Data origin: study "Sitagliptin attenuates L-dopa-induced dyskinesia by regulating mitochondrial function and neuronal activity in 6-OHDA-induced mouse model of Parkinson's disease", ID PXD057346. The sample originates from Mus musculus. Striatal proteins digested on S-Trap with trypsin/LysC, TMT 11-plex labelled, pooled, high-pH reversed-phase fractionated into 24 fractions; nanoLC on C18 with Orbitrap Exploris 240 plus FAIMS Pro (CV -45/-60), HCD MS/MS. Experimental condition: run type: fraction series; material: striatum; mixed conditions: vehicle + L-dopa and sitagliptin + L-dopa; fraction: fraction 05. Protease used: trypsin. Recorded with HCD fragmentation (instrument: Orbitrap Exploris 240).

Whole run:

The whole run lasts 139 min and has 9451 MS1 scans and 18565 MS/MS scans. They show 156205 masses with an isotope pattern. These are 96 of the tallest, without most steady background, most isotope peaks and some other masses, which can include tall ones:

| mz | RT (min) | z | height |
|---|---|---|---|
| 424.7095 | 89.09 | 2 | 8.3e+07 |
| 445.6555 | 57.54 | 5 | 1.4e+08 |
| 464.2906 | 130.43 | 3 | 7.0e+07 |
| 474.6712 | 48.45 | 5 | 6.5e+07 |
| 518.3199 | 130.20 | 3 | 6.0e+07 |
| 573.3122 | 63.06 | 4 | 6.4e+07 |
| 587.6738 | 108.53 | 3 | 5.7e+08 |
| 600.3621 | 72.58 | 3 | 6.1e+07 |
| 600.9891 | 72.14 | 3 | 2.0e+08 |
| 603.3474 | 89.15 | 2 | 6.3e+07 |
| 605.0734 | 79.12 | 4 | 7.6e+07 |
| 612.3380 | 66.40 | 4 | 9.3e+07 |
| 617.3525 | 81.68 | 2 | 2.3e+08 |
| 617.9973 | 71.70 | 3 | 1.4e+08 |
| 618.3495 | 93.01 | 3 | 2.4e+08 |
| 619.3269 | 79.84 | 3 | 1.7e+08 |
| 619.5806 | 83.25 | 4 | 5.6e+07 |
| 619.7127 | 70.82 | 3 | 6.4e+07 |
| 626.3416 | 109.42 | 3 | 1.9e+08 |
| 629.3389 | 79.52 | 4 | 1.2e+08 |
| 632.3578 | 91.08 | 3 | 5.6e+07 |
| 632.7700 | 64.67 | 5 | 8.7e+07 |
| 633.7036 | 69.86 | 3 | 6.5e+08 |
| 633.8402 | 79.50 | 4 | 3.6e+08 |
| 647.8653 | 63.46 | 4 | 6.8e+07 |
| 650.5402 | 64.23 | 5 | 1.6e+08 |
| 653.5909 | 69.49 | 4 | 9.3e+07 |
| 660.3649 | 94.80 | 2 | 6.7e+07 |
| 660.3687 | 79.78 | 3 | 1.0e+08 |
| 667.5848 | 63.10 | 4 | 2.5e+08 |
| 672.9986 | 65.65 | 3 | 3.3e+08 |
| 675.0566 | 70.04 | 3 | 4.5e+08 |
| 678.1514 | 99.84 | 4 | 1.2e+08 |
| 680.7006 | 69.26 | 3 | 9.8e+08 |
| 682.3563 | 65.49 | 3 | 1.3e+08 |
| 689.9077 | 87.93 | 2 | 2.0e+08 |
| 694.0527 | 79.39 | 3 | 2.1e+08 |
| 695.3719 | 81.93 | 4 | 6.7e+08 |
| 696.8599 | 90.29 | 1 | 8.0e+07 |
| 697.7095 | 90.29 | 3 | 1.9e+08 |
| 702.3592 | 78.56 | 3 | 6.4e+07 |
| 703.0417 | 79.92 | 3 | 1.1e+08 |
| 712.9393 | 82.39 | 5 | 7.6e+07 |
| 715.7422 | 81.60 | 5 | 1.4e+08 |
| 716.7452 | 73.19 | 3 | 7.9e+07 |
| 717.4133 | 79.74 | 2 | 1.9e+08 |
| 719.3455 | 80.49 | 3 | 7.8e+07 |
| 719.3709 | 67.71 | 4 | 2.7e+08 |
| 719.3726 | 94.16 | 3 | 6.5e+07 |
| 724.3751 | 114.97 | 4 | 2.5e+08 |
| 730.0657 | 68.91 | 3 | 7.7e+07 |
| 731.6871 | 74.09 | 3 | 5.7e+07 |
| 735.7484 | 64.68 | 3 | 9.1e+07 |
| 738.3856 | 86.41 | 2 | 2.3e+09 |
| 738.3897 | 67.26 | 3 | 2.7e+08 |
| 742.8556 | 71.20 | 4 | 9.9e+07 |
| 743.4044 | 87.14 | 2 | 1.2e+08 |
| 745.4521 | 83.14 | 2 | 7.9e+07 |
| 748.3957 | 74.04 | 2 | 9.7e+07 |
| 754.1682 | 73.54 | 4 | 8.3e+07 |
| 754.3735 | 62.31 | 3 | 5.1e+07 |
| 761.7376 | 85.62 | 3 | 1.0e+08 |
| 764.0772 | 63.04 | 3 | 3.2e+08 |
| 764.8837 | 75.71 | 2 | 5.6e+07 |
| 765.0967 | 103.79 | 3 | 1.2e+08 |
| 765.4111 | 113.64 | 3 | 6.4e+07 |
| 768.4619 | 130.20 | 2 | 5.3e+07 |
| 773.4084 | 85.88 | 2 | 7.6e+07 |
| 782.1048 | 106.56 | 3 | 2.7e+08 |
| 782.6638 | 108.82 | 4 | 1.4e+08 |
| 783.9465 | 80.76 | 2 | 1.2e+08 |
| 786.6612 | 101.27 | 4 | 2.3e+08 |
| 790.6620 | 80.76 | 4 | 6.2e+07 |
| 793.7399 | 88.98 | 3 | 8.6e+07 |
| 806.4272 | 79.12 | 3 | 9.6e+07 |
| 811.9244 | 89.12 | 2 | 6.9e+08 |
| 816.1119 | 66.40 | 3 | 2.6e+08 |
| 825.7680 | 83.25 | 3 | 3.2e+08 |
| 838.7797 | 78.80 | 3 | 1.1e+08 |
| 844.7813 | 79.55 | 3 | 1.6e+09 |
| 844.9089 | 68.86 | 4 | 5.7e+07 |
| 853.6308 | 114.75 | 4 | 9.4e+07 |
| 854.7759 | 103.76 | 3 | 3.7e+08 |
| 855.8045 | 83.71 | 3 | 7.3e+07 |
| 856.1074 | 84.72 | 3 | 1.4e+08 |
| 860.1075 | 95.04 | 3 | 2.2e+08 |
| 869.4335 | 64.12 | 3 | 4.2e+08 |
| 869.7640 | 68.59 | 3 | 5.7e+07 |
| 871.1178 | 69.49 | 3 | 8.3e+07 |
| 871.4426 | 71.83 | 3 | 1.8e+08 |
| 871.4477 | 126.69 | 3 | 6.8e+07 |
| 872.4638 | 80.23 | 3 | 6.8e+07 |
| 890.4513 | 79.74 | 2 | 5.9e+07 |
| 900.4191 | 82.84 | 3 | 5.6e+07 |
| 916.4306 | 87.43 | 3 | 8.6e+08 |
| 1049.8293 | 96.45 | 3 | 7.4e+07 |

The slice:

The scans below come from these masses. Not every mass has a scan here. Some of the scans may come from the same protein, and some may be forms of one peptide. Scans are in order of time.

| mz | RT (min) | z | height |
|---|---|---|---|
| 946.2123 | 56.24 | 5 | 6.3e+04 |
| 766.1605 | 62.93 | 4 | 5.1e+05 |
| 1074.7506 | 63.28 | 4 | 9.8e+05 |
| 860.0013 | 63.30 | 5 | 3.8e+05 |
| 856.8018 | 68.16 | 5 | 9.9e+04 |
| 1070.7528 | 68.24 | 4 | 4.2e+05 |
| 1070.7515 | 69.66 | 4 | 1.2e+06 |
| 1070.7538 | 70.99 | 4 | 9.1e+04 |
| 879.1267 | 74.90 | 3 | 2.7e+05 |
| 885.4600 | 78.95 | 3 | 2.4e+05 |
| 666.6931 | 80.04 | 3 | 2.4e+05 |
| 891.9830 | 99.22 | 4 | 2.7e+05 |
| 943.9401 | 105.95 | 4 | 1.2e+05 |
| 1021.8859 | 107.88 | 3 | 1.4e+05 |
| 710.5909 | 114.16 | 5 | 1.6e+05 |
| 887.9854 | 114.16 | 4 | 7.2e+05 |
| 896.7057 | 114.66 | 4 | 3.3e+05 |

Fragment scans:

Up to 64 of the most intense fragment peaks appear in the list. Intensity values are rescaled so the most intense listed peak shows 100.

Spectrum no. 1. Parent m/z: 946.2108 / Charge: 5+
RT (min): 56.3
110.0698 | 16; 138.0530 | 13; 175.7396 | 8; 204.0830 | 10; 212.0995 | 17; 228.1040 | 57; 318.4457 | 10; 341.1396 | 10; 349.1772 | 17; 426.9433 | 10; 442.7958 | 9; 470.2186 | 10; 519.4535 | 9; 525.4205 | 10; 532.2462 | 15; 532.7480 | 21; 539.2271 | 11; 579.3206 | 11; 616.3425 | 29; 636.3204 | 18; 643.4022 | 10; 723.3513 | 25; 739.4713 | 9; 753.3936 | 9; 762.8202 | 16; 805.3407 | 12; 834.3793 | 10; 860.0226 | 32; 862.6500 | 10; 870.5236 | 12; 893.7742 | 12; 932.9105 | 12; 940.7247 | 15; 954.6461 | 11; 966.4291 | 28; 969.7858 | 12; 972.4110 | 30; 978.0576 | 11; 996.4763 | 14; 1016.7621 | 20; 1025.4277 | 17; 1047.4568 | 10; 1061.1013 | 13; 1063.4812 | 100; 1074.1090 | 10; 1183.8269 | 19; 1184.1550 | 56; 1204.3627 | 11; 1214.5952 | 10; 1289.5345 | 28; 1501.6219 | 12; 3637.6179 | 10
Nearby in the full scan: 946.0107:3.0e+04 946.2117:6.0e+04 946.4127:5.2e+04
Ranking:
#1 [TMT6plex]-DSLAHQDTC[Carbamidomethyl]EN[Deamidated]DREEREFDPSGVESTQADLPNESSSLSSR isolated at M+2, probability 60%
#2 another sequence or form, probability 40%
From: Ankyrin-2 (Ank2, Q8C8R3), if the peptide is right
Explained peaks: 349.1772 is y3 +SSR, 636.3204 is y6 +SSL, 723.3513 is y7 +S, 966.4291 is y9 +NE, 1063.4812 is y10 +P, 532.2462 is y10 2+, 616.3425 is b4, 753.3936 is b5 +H, 996.4763 is b7 +QD, 1501.6219 is b11, 1289.5345 is b19 2+, 860.0226 is b19 3+, 1183.8269 is b29 3+, 834.3793 is y8-H2O, 341.1396 is internal PNE, 470.2186 is internal PSGVE, 110.0698 is imm. H, 532.7480 is y10 2+ iso1, 1184.1550 is b29 3+ iso1

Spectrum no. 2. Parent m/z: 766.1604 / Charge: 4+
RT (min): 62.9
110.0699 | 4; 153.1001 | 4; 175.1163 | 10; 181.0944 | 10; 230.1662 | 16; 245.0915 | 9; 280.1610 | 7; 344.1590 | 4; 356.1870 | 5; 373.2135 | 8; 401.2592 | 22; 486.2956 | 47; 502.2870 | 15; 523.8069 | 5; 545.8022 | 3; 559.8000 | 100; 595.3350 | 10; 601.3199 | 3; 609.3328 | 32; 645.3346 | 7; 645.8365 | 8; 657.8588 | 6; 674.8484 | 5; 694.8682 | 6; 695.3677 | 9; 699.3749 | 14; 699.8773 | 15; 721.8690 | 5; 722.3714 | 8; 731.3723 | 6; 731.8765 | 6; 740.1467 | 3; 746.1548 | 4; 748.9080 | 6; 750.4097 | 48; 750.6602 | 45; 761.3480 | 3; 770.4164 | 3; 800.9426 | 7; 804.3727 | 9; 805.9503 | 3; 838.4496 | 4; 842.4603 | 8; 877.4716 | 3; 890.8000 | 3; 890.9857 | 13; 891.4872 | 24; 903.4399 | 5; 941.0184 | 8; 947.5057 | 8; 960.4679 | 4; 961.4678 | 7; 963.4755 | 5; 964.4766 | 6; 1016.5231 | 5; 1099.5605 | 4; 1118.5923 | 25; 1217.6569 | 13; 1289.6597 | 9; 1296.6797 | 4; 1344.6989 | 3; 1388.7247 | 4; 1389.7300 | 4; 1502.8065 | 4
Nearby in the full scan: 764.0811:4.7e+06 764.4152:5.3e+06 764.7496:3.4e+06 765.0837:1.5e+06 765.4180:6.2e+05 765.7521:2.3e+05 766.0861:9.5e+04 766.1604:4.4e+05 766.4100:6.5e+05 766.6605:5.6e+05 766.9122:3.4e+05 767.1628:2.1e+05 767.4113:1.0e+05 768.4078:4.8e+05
Ranking:
#1 [TMT6plex]-VK[TMT6plex]DSDDVPM[Oxidation]VLVGNK[TMT6plex]C[Carbamidomethyl]DLPTR, probability 80%
#2 [TMT6plex]-VK[TMT6plex]DSDDVPM[Oxidation]VLVGK[TMT6plex]NC[Carbamidomethyl]DLPTR, probability 20%
The peaks leave doubt about the order of one residue pair.
From: GTPase NRas (Nras, P08556), if the peptide is right
Explained peaks for the first candidate: 175.1163 is y1 +R, 373.2135 is y3 +PT, 486.2956 is y4 +L, 601.3199 is y5 +D, 761.3480 is y6 +C[Carbamidomethyl], 1289.6597 is y9 +GNK[TMT6plex], 645.3346 is y9 2+, 1388.7247 is y10 +V, 694.8682 is y10 2+, 800.9426 is y12 2+ +VL, 401.2592 is b3 2+ +[TMT6plex]-VK[TMT6plex]D, 502.2870 is b5 2+ +SD, 1118.5923 is b6 +D, 559.8000 is b6 2+, 1217.6569 is b7 +V, 609.3328 is b7 2+, 657.8588 is b8 2+ +P, 731.3723 is b9 2+ +M[Oxidation], 356.1870 is y3-NH3, 722.3714 is b9-H2O 2+, 245.0915 is internal PM[Oxidation], 344.1590 is internal VPM[Oxidation], 230.1662 is tag ion, 645.8365 is y9 2+ iso1, 695.3677 is y10 2+ iso1, 731.8765 is b9 2+ iso1, 1389.7300 is y10 iso1

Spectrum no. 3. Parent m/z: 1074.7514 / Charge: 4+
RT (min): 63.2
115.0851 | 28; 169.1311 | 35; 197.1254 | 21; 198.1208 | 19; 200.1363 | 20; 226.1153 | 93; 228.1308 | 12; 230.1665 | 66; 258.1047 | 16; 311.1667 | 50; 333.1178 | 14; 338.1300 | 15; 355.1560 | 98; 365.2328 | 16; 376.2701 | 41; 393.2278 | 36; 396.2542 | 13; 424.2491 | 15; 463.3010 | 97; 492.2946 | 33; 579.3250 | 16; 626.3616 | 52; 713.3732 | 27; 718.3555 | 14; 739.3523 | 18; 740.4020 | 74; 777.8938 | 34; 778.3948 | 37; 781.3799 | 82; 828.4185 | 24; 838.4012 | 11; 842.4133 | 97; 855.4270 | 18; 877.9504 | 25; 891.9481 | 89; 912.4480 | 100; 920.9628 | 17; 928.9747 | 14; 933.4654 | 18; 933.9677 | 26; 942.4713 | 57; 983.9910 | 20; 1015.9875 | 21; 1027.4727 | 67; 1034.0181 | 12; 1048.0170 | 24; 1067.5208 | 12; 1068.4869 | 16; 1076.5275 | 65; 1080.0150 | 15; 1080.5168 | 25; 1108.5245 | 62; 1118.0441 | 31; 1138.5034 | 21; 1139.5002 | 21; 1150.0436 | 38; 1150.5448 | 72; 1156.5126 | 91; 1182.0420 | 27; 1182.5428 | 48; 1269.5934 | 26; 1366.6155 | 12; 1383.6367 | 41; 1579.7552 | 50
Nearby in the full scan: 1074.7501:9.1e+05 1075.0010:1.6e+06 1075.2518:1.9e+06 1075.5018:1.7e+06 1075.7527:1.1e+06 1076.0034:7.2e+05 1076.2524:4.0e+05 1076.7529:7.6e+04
Ranking:
#1 [TMT6plex]-YVSSDGTEK[TMT6plex]EEVTM[Oxidation]QGM[Oxidation]PQEPVNIEDGDNYSK[TMT6plex], probability 99%
From: Ankyrin-2 (Ank2, Q8C8R3)
Explained peaks: 376.2701 is y1 +K[TMT6plex], 463.3010 is y2 +S, 626.3616 is y3 +Y, 740.4020 is y4 +N, 855.4270 is y5 +D, 912.4480 is y6 +G, 1027.4727 is y7 +D, 1156.5126 is y8 +E, 1269.5934 is y9 +I, 1383.6367 is y10 +N, 1579.7552 is y12 +PV, 393.2278 is b1 +[TMT6plex]-Y, 492.2946 is b2 +V, 579.3250 is b3 +S, 781.3799 is b5 +SD, 838.4012 is b6 +G, 1068.4869 is b8 +TE, 713.3732 is b9 2+ +K[TMT6plex], 777.8938 is b10 2+ +E, 842.4133 is b11 2+ +E, 891.9481 is b12 2+ +V, 942.4713 is b13 2+ +T, 1015.9875 is b14 2+ +M[Oxidation], 1080.0150 is b15 2+ +Q, 1108.5245 is b16 2+ +G, 1182.0420 is b17 2+ +M[Oxidation], 1138.5034 is y8-H2O, 1366.6155 is y10-NH3, 933.4654 is b13-H2O 2+, 365.2328 is a1, 169.1311 is internal PV-CO, 197.1254 is internal PV, 198.1208 is internal PQ-CO, 200.1363 is internal NI-CO, 226.1153 is internal PQ, 228.1308 is internal NI, 258.1047 is internal QE, 311.1667 is internal PVN, 333.1178 is internal M[Oxidation]QG, 355.1560 is internal PQE, 424.2491 is internal PVNI, 230.1665 is tag ion, 778.3948 is b10 2+ iso1, 933.9677 is b13-H2O 2+ iso1, 1080.5168 is b15 2+ iso1, 1139.5002 is y8-H2O iso1, 1182.5428 is b17 2+ iso1

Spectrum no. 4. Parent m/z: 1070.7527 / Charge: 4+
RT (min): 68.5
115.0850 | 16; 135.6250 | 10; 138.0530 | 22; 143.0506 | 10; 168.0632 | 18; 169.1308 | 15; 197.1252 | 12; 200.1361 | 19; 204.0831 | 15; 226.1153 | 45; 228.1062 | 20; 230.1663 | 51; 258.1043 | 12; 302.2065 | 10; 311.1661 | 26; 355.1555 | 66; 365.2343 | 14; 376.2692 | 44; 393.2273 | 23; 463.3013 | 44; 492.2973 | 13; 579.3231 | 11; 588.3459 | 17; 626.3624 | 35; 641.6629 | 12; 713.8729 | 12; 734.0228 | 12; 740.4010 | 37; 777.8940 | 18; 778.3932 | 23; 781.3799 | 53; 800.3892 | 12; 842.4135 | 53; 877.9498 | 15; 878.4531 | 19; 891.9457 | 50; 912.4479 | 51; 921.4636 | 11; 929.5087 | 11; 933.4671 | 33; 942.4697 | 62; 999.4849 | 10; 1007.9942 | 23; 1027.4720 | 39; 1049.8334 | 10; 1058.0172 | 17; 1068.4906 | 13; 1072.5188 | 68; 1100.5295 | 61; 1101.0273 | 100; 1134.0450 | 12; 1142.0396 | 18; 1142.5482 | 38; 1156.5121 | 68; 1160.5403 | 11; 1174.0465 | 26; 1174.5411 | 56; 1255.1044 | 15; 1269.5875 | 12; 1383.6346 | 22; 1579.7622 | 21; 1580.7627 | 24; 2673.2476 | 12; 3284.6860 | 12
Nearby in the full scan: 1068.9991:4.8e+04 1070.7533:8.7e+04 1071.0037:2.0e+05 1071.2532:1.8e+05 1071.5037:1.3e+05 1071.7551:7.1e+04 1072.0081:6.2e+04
Against scan 3, the neutral mass is about 15.99 Da lighter. The peaks in common include scan 3's y3, y4, y6, y7, y8, y9, y10 and y12. Shifted by that mass, divided by the ion's charge: that scan's b14 2+ to 1007.9942, b16 2+ to 1100.5295, b17 2+ to 1174.0465.
Ranking:
#1 [TMT6plex]-YVSSDGTEK[TMT6plex]EEVTMQGM[Oxidation]PQEPVNIEDGDNYSK[TMT6plex], probability 99%
From: Ankyrin-2 (Ank2, Q8C8R3)
Explained peaks: 376.2692 is y1 +K[TMT6plex], 463.3013 is y2 +S, 626.3624 is y3 +Y, 740.4010 is y4 +N, 912.4479 is y6 +GD, 1027.4720 is y7 +D, 1156.5121 is y8 +E, 1269.5875 is y9 +I, 1383.6346 is y10 +N, 1579.7622 is y12 +PV, 393.2273 is b1 +[TMT6plex]-Y, 492.2973 is b2 +V, 579.3231 is b3 +S, 781.3799 is b5 +SD, 1068.4906 is b8 +GTE, 777.8940 is b10 2+ +K[TMT6plex]E, 842.4135 is b11 2+ +E, 891.9457 is b12 2+ +V, 942.4697 is b13 2+ +T, 1007.9942 is b14 2+ +M, 1100.5295 is b16 2+ +QG, 1174.0465 is b17 2+ +M[Oxidation], 933.4671 is b13-H2O 2+, 999.4849 is b14-NH3 2+, 365.2343 is a1, 169.1308 is internal PV-CO, 197.1252 is internal PV, 226.1153 is internal PQ, 258.1043 is internal QE, 311.1661 is internal PVN, 355.1555 is internal PQE, 588.3459 is internal TEK[TMT6plex], 230.1663 is tag ion, 778.3932 is b10 2+ iso1, 1101.0273 is b16 2+ iso1, 1174.5411 is b17 2+ iso1, 1580.7627 is y12 iso1

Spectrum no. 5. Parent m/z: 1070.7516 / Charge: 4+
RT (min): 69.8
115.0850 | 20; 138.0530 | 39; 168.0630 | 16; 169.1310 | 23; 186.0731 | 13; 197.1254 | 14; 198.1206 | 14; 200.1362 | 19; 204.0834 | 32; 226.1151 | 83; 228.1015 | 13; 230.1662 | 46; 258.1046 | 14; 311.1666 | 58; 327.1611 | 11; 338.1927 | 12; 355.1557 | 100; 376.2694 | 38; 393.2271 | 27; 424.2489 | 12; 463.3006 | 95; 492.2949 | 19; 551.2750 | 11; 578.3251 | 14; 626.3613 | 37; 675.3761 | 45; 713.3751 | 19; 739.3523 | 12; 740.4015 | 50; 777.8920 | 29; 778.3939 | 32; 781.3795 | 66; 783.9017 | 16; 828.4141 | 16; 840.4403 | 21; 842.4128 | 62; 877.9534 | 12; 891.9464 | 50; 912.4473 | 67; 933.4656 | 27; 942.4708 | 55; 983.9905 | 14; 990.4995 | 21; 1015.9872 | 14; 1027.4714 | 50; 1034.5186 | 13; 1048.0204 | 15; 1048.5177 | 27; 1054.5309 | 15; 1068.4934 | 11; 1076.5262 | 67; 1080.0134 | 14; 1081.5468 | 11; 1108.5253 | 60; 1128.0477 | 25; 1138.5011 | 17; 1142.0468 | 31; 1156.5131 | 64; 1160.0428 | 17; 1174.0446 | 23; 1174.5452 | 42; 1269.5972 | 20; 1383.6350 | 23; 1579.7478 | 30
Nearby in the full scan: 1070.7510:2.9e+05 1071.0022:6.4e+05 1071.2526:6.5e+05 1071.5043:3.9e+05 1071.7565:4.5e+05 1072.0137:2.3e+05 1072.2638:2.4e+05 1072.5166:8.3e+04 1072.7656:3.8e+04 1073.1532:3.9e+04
The same precursor as scan 4. A modification may sit on another residue here, which would move the fragments between the two sites. Shared peaks include that scan's y3, y4, y6, y7, y8, y9, y10 and y12.
Ranking:
#1 [TMT6plex]-YVSSDGTEK[TMT6plex]EEVTM[Oxidation]QGMPQEPVNIEDGDNYSK[TMT6plex], probability 99%
From: Ankyrin-2 (Ank2, Q8C8R3)
Explained peaks: 376.2694 is y1 +K[TMT6plex], 463.3006 is y2 +S, 626.3613 is y3 +Y, 740.4015 is y4 +N, 912.4473 is y6 +GD, 1027.4714 is y7 +D, 1156.5131 is y8 +E, 1269.5972 is y9 +I, 1383.6350 is y10 +N, 1579.7478 is y12 +PV, 393.2271 is b1 +[TMT6plex]-Y, 492.2949 is b2 +V, 781.3795 is b5 +SSD, 1068.4934 is b8 +GTE, 713.3751 is b9 2+ +K[TMT6plex], 777.8920 is b10 2+ +E, 842.4128 is b11 2+ +E, 891.9464 is b12 2+ +V, 942.4708 is b13 2+ +T, 1015.9872 is b14 2+ +M[Oxidation], 1080.0134 is b15 2+ +Q, 1108.5253 is b16 2+ +G, 1174.0446 is b17 2+ +M, 1138.5011 is y8-H2O, 933.4656 is b13-H2O 2+, 169.1310 is internal PV-CO, 197.1254 is internal PV, 198.1206 is internal PQ-CO, 226.1151 is internal PQ, 258.1046 is internal QE, 311.1666 is internal PVN, 355.1557 is internal PQE, 424.2489 is internal PVNI, 551.2750 is internal PQEPV, 230.1662 is tag ion, 778.3939 is b10 2+ iso1, 1174.5452 is b17 2+ iso1

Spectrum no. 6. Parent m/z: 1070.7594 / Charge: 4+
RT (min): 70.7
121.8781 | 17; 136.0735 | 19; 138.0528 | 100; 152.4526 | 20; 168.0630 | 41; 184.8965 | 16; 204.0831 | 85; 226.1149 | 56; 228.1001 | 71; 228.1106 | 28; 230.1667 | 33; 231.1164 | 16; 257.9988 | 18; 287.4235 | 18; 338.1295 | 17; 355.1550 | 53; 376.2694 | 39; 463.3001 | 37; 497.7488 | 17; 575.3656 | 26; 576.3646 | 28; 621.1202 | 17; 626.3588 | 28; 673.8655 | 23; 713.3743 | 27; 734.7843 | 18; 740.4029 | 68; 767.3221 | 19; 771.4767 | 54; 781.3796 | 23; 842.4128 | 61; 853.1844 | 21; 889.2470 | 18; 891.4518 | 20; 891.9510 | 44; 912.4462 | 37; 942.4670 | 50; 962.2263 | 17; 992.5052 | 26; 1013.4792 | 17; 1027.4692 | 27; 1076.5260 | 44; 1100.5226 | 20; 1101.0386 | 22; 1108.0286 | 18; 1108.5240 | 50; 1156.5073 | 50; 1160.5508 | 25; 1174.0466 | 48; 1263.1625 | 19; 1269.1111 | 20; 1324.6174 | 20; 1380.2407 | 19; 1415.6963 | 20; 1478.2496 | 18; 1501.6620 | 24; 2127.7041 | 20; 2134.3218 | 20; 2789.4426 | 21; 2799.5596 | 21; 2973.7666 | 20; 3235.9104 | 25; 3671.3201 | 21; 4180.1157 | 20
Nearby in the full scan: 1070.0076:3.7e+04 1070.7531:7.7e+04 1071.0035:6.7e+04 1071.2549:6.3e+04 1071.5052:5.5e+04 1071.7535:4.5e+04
The same precursor as scan 4, but 2 min later. A modification may sit on another residue here, which would move the fragments between the two sites. Shared peaks include that scan's b17 2+, y1, y2, y3, y4, y6, y7 and y8.
Ranking:
#1 [TMT6plex]-YVSSDGTEK[TMT6plex]EEVTM[Oxidation]QGMPQEPVNIEDGDNYSK[TMT6plex], probability 60%
#2 [TMT6plex]-YVSSDGTEK[TMT6plex]EEVTMQGM[Oxidation]PQEPVNIEDGDNYSK[TMT6plex], probability 30%
Positional isomers that this scan does not fully resolve.
From: Ankyrin-2 (Ank2, Q8C8R3)
Explained peaks for the first candidate: 376.2694 is y1 +K[TMT6plex], 463.3001 is y2 +S, 626.3588 is y3 +Y, 740.4029 is y4 +N, 912.4462 is y6 +GD, 1027.4692 is y7 +D, 1156.5073 is y8 +E, 781.3796 is b5, 713.3743 is b9 2+, 842.4128 is b11 2+ +EE, 891.9510 is b12 2+ +V, 942.4670 is b13 2+ +T, 1108.5240 is b16 2+ +M[Oxidation]QG, 1174.0466 is b17 2+ +M, 355.1550 is internal PQE, 136.0735 is imm. Y, 230.1667 is tag ion

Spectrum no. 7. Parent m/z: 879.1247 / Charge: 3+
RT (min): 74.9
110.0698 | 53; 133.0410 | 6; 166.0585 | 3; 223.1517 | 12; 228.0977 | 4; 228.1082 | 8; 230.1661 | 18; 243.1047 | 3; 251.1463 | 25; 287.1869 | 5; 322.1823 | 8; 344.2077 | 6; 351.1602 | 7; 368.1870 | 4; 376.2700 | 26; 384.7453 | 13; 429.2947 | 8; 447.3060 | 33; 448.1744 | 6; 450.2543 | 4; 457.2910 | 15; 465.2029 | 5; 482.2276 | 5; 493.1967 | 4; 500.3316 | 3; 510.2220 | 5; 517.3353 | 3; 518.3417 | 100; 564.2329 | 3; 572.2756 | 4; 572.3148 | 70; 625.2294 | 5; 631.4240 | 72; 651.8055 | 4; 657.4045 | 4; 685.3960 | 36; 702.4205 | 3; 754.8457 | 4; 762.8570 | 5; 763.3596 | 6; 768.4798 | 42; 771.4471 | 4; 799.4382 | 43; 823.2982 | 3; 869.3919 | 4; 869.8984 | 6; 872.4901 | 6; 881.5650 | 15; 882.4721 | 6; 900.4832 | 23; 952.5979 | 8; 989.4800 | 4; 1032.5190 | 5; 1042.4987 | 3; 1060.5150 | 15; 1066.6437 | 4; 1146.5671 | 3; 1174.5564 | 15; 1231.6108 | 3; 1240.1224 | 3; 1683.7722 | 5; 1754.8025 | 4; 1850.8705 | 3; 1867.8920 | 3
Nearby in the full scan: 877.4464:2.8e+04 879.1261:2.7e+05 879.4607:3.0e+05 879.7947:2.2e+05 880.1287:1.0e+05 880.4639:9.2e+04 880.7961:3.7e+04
Ranking:
#1 [TMT6plex]-GGIDINTC[Carbamidomethyl]NQN[Ammonia-loss]GLNALHLAAK[TMT6plex], probability 65%
#2 [TMT6plex]-GGIDINTC[Carbamidomethyl]NQ[Ammonia-loss]NGLNALHLAAK[TMT6plex], probability 5%
#3 another sequence or form, probability 30%
Positional isomers that this scan does not fully resolve.
From: Ankyrin-2 (Ank2, Q8C8R3), if the peptide is right
Explained peaks for the first candidate: 376.2700 is y1 +K[TMT6plex], 447.3060 is y2 +A, 518.3417 is y3 +A, 631.4240 is y4 +L, 768.4798 is y5 +H, 384.7453 is y5 2+, 881.5650 is y6 +L, 952.5979 is y7 +A, 1066.6437 is y8 +N, 1032.5190 is y17 2+, 287.1869 is b1 +[TMT6plex]-G, 344.2077 is b2 +G, 457.2910 is b3 +I, 572.3148 is b4 +D, 685.3960 is b5 +I, 799.4382 is b6 +N, 900.4832 is b7 +T, 1060.5150 is b8 +C[Carbamidomethyl], 1174.5564 is b9 +N, 1683.7722 is b14, 1754.8025 is b15 +A, 1867.8920 is b16 +L, 500.3316 is y3-H2O, 882.4721 is b7-H2O, 1042.4987 is b8-H2O, 1850.8705 is b16-NH3, 429.2947 is a3, 657.4045 is a5, 771.4471 is a6, 872.4901 is a7, 1146.5671 is a9, 223.1517 is internal LH-CO, 243.1047 is internal NQ, 251.1463 is internal LH, 322.1823 is internal ALH, 110.0698 is imm. H, 133.0410 is imm. C(cam), 230.1661 is tag ion

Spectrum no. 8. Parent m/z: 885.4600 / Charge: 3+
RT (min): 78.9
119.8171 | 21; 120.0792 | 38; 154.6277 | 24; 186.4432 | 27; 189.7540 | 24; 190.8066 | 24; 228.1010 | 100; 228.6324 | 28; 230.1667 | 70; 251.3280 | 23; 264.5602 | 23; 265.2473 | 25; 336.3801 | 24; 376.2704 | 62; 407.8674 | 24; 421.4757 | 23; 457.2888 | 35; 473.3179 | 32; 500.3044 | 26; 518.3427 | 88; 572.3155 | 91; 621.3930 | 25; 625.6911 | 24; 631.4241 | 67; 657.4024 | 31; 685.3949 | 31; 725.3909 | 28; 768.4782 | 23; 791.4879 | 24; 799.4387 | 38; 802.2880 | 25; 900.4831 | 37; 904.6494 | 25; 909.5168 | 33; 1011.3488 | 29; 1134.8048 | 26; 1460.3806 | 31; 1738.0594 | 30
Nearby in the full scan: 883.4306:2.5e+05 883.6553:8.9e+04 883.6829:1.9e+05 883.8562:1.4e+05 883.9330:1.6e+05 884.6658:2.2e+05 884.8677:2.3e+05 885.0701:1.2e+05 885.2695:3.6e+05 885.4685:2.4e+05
Ranking:
#1 [TMT6plex]-GGIDINTC[Carbamidomethyl]N[Deamidated]QN[Deamidated]GLNALHLAAK[TMT6plex], probability 35%
#2 [TMT6plex]-GGIDINTC[Carbamidomethyl]NQN[Deamidated]GLN[Deamidated]ALHLAAK[TMT6plex], probability 35%
#3 [TMT6plex]-GGIDINTC[Carbamidomethyl]NQ[Deamidated]N[Deamidated]GLNALHLAAK[TMT6plex], probability 10%
#4 another sequence or form, probability 20%
Positional isomers that this scan does not fully resolve.
From: Ankyrin-2 (Ank2, Q8C8R3), if the peptide is right
Explained peaks for the first candidate: 376.2704 is y1 +K[TMT6plex], 518.3427 is y3 +AA, 631.4241 is y4 +L, 768.4782 is y5 +H, 457.2888 is b3 +[TMT6plex]-GGI, 572.3155 is b4 +D, 685.3949 is b5 +I, 799.4387 is b6 +N, 900.4831 is b7 +T, 657.4024 is a5, 230.1667 is tag ion

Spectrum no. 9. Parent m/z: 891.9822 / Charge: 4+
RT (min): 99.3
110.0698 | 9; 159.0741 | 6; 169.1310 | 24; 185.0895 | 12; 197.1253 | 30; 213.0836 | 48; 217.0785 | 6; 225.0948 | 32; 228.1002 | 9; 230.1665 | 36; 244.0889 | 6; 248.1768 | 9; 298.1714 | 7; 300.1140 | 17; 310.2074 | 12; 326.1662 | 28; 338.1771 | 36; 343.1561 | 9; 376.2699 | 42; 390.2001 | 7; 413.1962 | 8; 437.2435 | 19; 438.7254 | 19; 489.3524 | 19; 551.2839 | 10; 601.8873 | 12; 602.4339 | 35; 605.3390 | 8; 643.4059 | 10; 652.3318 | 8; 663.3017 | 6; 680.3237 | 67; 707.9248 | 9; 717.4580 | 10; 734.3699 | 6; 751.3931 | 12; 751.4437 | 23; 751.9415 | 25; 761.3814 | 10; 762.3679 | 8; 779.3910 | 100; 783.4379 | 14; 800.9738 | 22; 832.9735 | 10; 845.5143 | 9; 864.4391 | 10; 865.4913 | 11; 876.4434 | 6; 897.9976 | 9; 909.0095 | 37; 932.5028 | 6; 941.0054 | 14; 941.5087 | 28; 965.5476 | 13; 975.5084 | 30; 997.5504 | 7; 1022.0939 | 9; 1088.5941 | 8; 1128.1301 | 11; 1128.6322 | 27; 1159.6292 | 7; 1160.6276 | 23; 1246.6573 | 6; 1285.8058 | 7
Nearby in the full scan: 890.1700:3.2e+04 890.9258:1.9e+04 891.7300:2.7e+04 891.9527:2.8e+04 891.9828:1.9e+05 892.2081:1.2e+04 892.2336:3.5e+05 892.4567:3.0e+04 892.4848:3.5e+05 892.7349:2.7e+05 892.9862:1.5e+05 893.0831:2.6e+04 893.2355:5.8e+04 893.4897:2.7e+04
Ranking:
#1 SHLVNEVPVLASPDLLSEVSEM[Oxidation]K[TMT6plex]QDLIK[TMT6plex], probability 99%
From: Ankyrin-2 (Ank2, Q8C8R3)
Explained peaks: 376.2699 is y1 +K[TMT6plex], 489.3524 is y2 +I, 602.4339 is y3 +L, 717.4580 is y4 +D, 845.5143 is y5 +Q, 601.8873 is y6 2+ +K[TMT6plex], 783.4379 is y9 2+ +SEM[Oxidation], 832.9735 is y10 2+ +V, 941.0054 is y12 2+ +SE, 997.5504 is y13 2+ +L, 225.0948 is b2 +SH, 338.1771 is b3 +L, 437.2435 is b4 +V, 551.2839 is b5 +N, 680.3237 is b6 +E, 779.3910 is b7 +V, 390.2001 is b7 2+, 876.4434 is b8 +P, 438.7254 is b8 2+, 975.5084 is b9 +V, 1088.5941 is b10 +L, 1159.6292 is b11 +A, 1246.6573 is b12 +S, 1285.8058 is y7-CH4SO, 751.4437 is y9-CH4SO 2+, 800.9738 is y10-CH4SO 2+, 909.0095 is y12-CH4SO 2+, 932.5028 is y12-NH3 2+, 965.5476 is y13-CH4SO 2+, 663.3017 is b6-NH3, 761.3814 is b7-H2O, 762.3679 is b7-NH3, 652.3318 is a6, 751.3931 is a7, 159.0741 is internal AS, 169.1310 is internal VP-CO, 185.0895 is internal SP, 197.1253 is internal VP, 213.0836 is internal PD, 217.0785 is internal SE, 244.0889 is internal NE, 300.1140 is internal SPD, 310.2074 is internal PVL, 326.1662 is internal EVP, 343.1561 is internal VNE, 413.1962 is internal SPDL, 110.0698 is imm. H, 230.1665 is tag ion, 751.9415 is y9-CH4SO 2+ iso1, 941.5087 is y12 2+ iso1

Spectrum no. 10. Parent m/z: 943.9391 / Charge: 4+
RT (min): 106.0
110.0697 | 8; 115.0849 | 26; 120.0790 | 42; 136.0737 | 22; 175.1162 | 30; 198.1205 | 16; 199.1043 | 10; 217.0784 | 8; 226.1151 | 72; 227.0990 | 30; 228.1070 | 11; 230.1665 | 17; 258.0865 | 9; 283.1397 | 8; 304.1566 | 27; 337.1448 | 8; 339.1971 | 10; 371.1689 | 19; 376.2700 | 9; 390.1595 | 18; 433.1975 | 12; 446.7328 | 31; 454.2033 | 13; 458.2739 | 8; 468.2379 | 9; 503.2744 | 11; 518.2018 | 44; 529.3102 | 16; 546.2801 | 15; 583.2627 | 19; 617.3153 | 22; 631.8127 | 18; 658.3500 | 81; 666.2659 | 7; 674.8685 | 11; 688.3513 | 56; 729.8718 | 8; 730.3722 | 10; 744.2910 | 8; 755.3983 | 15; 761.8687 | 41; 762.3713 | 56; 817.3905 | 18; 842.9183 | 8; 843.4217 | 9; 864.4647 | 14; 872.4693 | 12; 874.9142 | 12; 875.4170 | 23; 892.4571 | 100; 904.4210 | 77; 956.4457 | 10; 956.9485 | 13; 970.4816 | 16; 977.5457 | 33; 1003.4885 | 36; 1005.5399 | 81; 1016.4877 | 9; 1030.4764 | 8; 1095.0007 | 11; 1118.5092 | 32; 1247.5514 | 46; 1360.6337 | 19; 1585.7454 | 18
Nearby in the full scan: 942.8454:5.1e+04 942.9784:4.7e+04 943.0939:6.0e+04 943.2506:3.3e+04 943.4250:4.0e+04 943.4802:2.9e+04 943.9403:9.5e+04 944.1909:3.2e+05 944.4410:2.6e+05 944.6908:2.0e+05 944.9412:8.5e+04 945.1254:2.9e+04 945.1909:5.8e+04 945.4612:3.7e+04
Ranking:
#1 [TMT6plex]-DIAEPHIPC[Carbamidomethyl]LM[Oxidation]PEYFEPQIEDVSEAALEER, probability 99%
From: Small ribosomal subunit protein mS39 (Ptcd3, Q14C51)
Explained peaks: 175.1162 is y1 +R, 304.1566 is y2 +E, 433.1975 is y3 +E, 546.2801 is y4 +L, 617.3153 is y5 +A, 688.3513 is y6 +A, 817.3905 is y7 +E, 904.4210 is y8 +S, 1003.4885 is y9 +V, 1118.5092 is y10 +D, 1247.5514 is y11 +E, 1360.6337 is y12 +I, 1585.7454 is y14 +PQ, 458.2739 is b2 +[TMT6plex]-DI, 529.3102 is b3 +A, 658.3500 is b4 +E, 755.3983 is b5 +P, 892.4571 is b6 +H, 446.7328 is b6 2+, 1005.5399 is b7 +I, 503.2744 is b7 2+, 631.8127 is b9 2+ +PC[Carbamidomethyl], 761.8687 is b11 2+ +LM[Oxidation], 874.9142 is b13 2+ +PE, 956.4457 is b14 2+ +Y, 864.4647 is a6, 977.5457 is a7, 198.1205 is internal PQ-CO, 199.1043 is internal EP-CO, 217.0784 is internal SE, 226.1151 is internal PQ, 227.0990 is internal EP, 258.0865 is internal PC[Carbamidomethyl], 339.1971 is internal PQI, 371.1689 is internal IPC[Carbamidomethyl], 390.1595 is internal PEY, 468.2379 is internal EPQI, 518.2018 is internal PC[Carbamidomethyl]LM[Oxidation], 583.2627 is internal PQIED, 666.2659 is internal PEYFE, 744.2910 is internal PC[Carbamidomethyl]LM[Oxidation]PE, 110.0697 is imm. H, 120.0790 is imm. F, 136.0737 is imm. Y, 230.1665 is tag ion, 762.3713 is b11 2+ iso1, 875.4170 is b13 2+ iso1, 956.9485 is b14 2+ iso1

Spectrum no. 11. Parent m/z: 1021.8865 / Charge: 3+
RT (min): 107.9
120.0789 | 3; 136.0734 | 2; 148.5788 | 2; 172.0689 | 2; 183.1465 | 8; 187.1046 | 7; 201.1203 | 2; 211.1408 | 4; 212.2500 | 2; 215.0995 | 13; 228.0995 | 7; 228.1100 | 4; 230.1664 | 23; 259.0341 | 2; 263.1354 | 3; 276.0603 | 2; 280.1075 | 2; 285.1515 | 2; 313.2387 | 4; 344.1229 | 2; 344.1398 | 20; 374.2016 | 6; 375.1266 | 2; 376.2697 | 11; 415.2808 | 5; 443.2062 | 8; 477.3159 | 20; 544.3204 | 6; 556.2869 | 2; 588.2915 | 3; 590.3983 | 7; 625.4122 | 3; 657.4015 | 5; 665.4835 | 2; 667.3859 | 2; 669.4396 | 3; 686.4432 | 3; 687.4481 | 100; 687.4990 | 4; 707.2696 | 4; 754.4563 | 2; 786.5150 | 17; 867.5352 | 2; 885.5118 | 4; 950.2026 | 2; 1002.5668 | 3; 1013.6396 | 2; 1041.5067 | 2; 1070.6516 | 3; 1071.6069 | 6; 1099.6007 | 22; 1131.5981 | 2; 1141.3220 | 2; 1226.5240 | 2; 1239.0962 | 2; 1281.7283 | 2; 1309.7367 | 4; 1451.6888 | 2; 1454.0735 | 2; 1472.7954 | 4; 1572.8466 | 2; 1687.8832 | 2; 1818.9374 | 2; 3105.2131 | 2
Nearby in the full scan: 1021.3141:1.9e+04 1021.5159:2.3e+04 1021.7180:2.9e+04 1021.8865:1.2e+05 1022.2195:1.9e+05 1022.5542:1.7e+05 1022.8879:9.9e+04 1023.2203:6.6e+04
Ranking:
#1 DVEVLEGK[TMT6plex]PIYVDC[Carbamidomethyl]FGNLVPLTK[TMT6plex], probability 99%
From: Ankyrin-2 (Ank2, Q8C8R3)
Explained peaks: 376.2697 is y1 +K[TMT6plex], 477.3159 is y2 +T, 590.3983 is y3 +L, 687.4481 is y4 +P, 786.5150 is y5 +V, 1013.6396 is y7 +NL, 1070.6516 is y8 +G, 215.0995 is b2 +DV, 344.1398 is b3 +E, 443.2062 is b4 +V, 556.2869 is b5 +L, 1099.6007 is b8 +EGK[TMT6plex], 1309.7367 is b10 +PI, 1472.7954 is b11 +Y, 669.4396 is y4-H2O, 187.1046 is a2, 1071.6069 is a8, 172.0689 is internal GN, 183.1465 is internal PI-CO, 211.1408 is internal PI, 263.1354 is internal YV, 276.0603 is internal DC[Carbamidomethyl], 285.1515 is internal GNL, 374.2016 is internal PIY, 375.1266 is internal VDC[Carbamidomethyl], 415.2808 is internal GK[TMT6plex], 544.3204 is internal EGK[TMT6plex], 588.2915 is internal PIYVD, 625.4122 is internal GK[TMT6plex]PI, 657.4015 is internal LEGK[TMT6plex], 120.0789 is imm. F, 136.0734 is imm. Y, 230.1664 is tag ion

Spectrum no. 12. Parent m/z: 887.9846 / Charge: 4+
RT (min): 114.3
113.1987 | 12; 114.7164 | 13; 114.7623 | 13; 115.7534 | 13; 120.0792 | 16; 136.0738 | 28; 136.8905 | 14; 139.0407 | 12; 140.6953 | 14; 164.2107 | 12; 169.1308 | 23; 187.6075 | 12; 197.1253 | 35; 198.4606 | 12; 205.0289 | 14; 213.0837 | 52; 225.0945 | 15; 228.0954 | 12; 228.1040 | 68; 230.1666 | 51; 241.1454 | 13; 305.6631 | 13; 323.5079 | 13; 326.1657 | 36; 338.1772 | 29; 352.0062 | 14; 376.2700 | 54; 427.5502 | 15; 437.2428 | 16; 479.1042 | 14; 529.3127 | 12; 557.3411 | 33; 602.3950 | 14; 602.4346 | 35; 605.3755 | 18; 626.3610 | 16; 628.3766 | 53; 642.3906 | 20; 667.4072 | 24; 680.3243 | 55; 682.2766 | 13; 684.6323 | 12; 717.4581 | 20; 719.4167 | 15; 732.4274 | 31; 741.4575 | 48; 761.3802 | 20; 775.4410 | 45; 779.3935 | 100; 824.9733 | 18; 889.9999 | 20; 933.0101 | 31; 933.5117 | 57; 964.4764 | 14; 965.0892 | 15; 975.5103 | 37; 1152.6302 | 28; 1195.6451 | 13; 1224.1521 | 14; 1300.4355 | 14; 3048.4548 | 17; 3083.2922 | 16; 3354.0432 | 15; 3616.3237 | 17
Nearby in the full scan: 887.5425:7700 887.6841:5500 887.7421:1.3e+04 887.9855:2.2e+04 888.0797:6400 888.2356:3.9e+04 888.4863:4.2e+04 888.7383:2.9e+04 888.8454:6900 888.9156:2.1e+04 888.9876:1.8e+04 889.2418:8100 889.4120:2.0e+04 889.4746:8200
Against scan 9, this peptide measures about 15.99 Da lighter. Shared peaks include that scan's b3, b4, b6, b7, b9, y1, y3 and y4. Shifted by that mass, divided by the ion's charge: that scan's y9 2+ to 775.4410, y10 2+ to 824.9733, y12 2+ to 933.0101.
Ranking:
#1 SHLVNEVPVLASPDLLSEVSEMK[TMT6plex]QDLIK[TMT6plex], probability 99%
From: Ankyrin-2 (Ank2, Q8C8R3)
Explained peaks: 376.2700 is y1 +K[TMT6plex], 602.4346 is y3 +LI, 717.4581 is y4 +D, 667.4072 is y7 2+ +MK[TMT6plex]Q, 775.4410 is y9 2+ +SE, 824.9733 is y10 2+ +V, 933.0101 is y12 2+ +SE, 1195.6451 is y17 2+, 225.0945 is b2 +SH, 338.1772 is b3 +L, 437.2428 is b4 +V, 680.3243 is b6 +NE, 779.3935 is b7 +V, 975.5103 is b9 +PV, 761.3802 is b7-H2O, 326.1657 is internal EVP, 230.1666 is tag ion, 933.5117 is y12 2+ iso1

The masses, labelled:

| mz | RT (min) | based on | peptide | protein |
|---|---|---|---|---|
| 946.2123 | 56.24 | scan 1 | [TMT6plex]-DSLAHQDTC[Carbamidomethyl]EN[Deamidated]DREEREFDPSGVESTQADLPNESSSLSSR isolated at M+2 (uncertain) | Ank2, if the peptide is right |
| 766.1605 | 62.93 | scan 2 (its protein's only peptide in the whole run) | [TMT6plex]-VK[TMT6plex]DSDDVPM[Oxidation]VLVGNK[TMT6plex]C[Carbamidomethyl]DLPTR (uncertain) | Nras, if the peptide is right (rests on one peptide) |
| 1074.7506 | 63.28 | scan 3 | [TMT6plex]-YVSSDGTEK[TMT6plex]EEVTM[Oxidation]QGM[Oxidation]PQEPVNIEDGDNYSK[TMT6plex] | Ank2 |
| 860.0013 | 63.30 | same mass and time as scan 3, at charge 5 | [TMT6plex]-YVSSDGTEK[TMT6plex]EEVTM[Oxidation]QGM[Oxidation]PQEPVNIEDGDNYSK[TMT6plex] | Ank2 |
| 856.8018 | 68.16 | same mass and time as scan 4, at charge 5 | [TMT6plex]-YVSSDGTEK[TMT6plex]EEVTMQGM[Oxidation]PQEPVNIEDGDNYSK[TMT6plex] | Ank2 |
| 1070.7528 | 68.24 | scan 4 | [TMT6plex]-YVSSDGTEK[TMT6plex]EEVTMQGM[Oxidation]PQEPVNIEDGDNYSK[TMT6plex] | Ank2 |
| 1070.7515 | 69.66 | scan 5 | [TMT6plex]-YVSSDGTEK[TMT6plex]EEVTM[Oxidation]QGMPQEPVNIEDGDNYSK[TMT6plex] | Ank2 |
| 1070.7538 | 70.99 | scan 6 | [TMT6plex]-YVSSDGTEK[TMT6plex]EEVTM[Oxidation]QGMPQEPVNIEDGDNYSK[TMT6plex] (site uncertain) | Ank2 |
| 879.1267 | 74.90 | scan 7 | [TMT6plex]-GGIDINTC[Carbamidomethyl]NQN[Ammonia-loss]GLNALHLAAK[TMT6plex] (uncertain) | Ank2, if the peptide is right |
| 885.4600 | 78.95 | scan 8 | [TMT6plex]-GGIDINTC[Carbamidomethyl]N[Deamidated]QN[Deamidated]GLNALHLAAK[TMT6plex] (only a guess) | Ank2, if the peptide is right |
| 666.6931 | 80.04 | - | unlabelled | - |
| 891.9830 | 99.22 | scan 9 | SHLVNEVPVLASPDLLSEVSEM[Oxidation]K[TMT6plex]QDLIK[TMT6plex] | Ank2 |
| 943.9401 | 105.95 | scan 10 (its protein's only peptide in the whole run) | [TMT6plex]-DIAEPHIPC[Carbamidomethyl]LM[Oxidation]PEYFEPQIEDVSEAALEER | Ptcd3 (rests on one peptide) |
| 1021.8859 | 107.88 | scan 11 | DVEVLEGK[TMT6plex]PIYVDC[Carbamidomethyl]FGNLVPLTK[TMT6plex] | Ank2 |
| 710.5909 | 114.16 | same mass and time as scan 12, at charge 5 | SHLVNEVPVLASPDLLSEVSEMK[TMT6plex]QDLIK[TMT6plex] | Ank2 |
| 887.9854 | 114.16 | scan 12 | SHLVNEVPVLASPDLLSEVSEMK[TMT6plex]QDLIK[TMT6plex] | Ank2 |
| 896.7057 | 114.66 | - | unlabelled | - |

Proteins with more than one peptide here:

- Scans 3, 4, 5, 6, 9, 11 and 12: 3 peptides of Ankyrin-2 (Ank2, Q8C8R3). These scans cover residues 1339-1361, 1456-1483 and 3848-3879 of its 3898 residues. Scans 1, 7 and 8 may belong here too.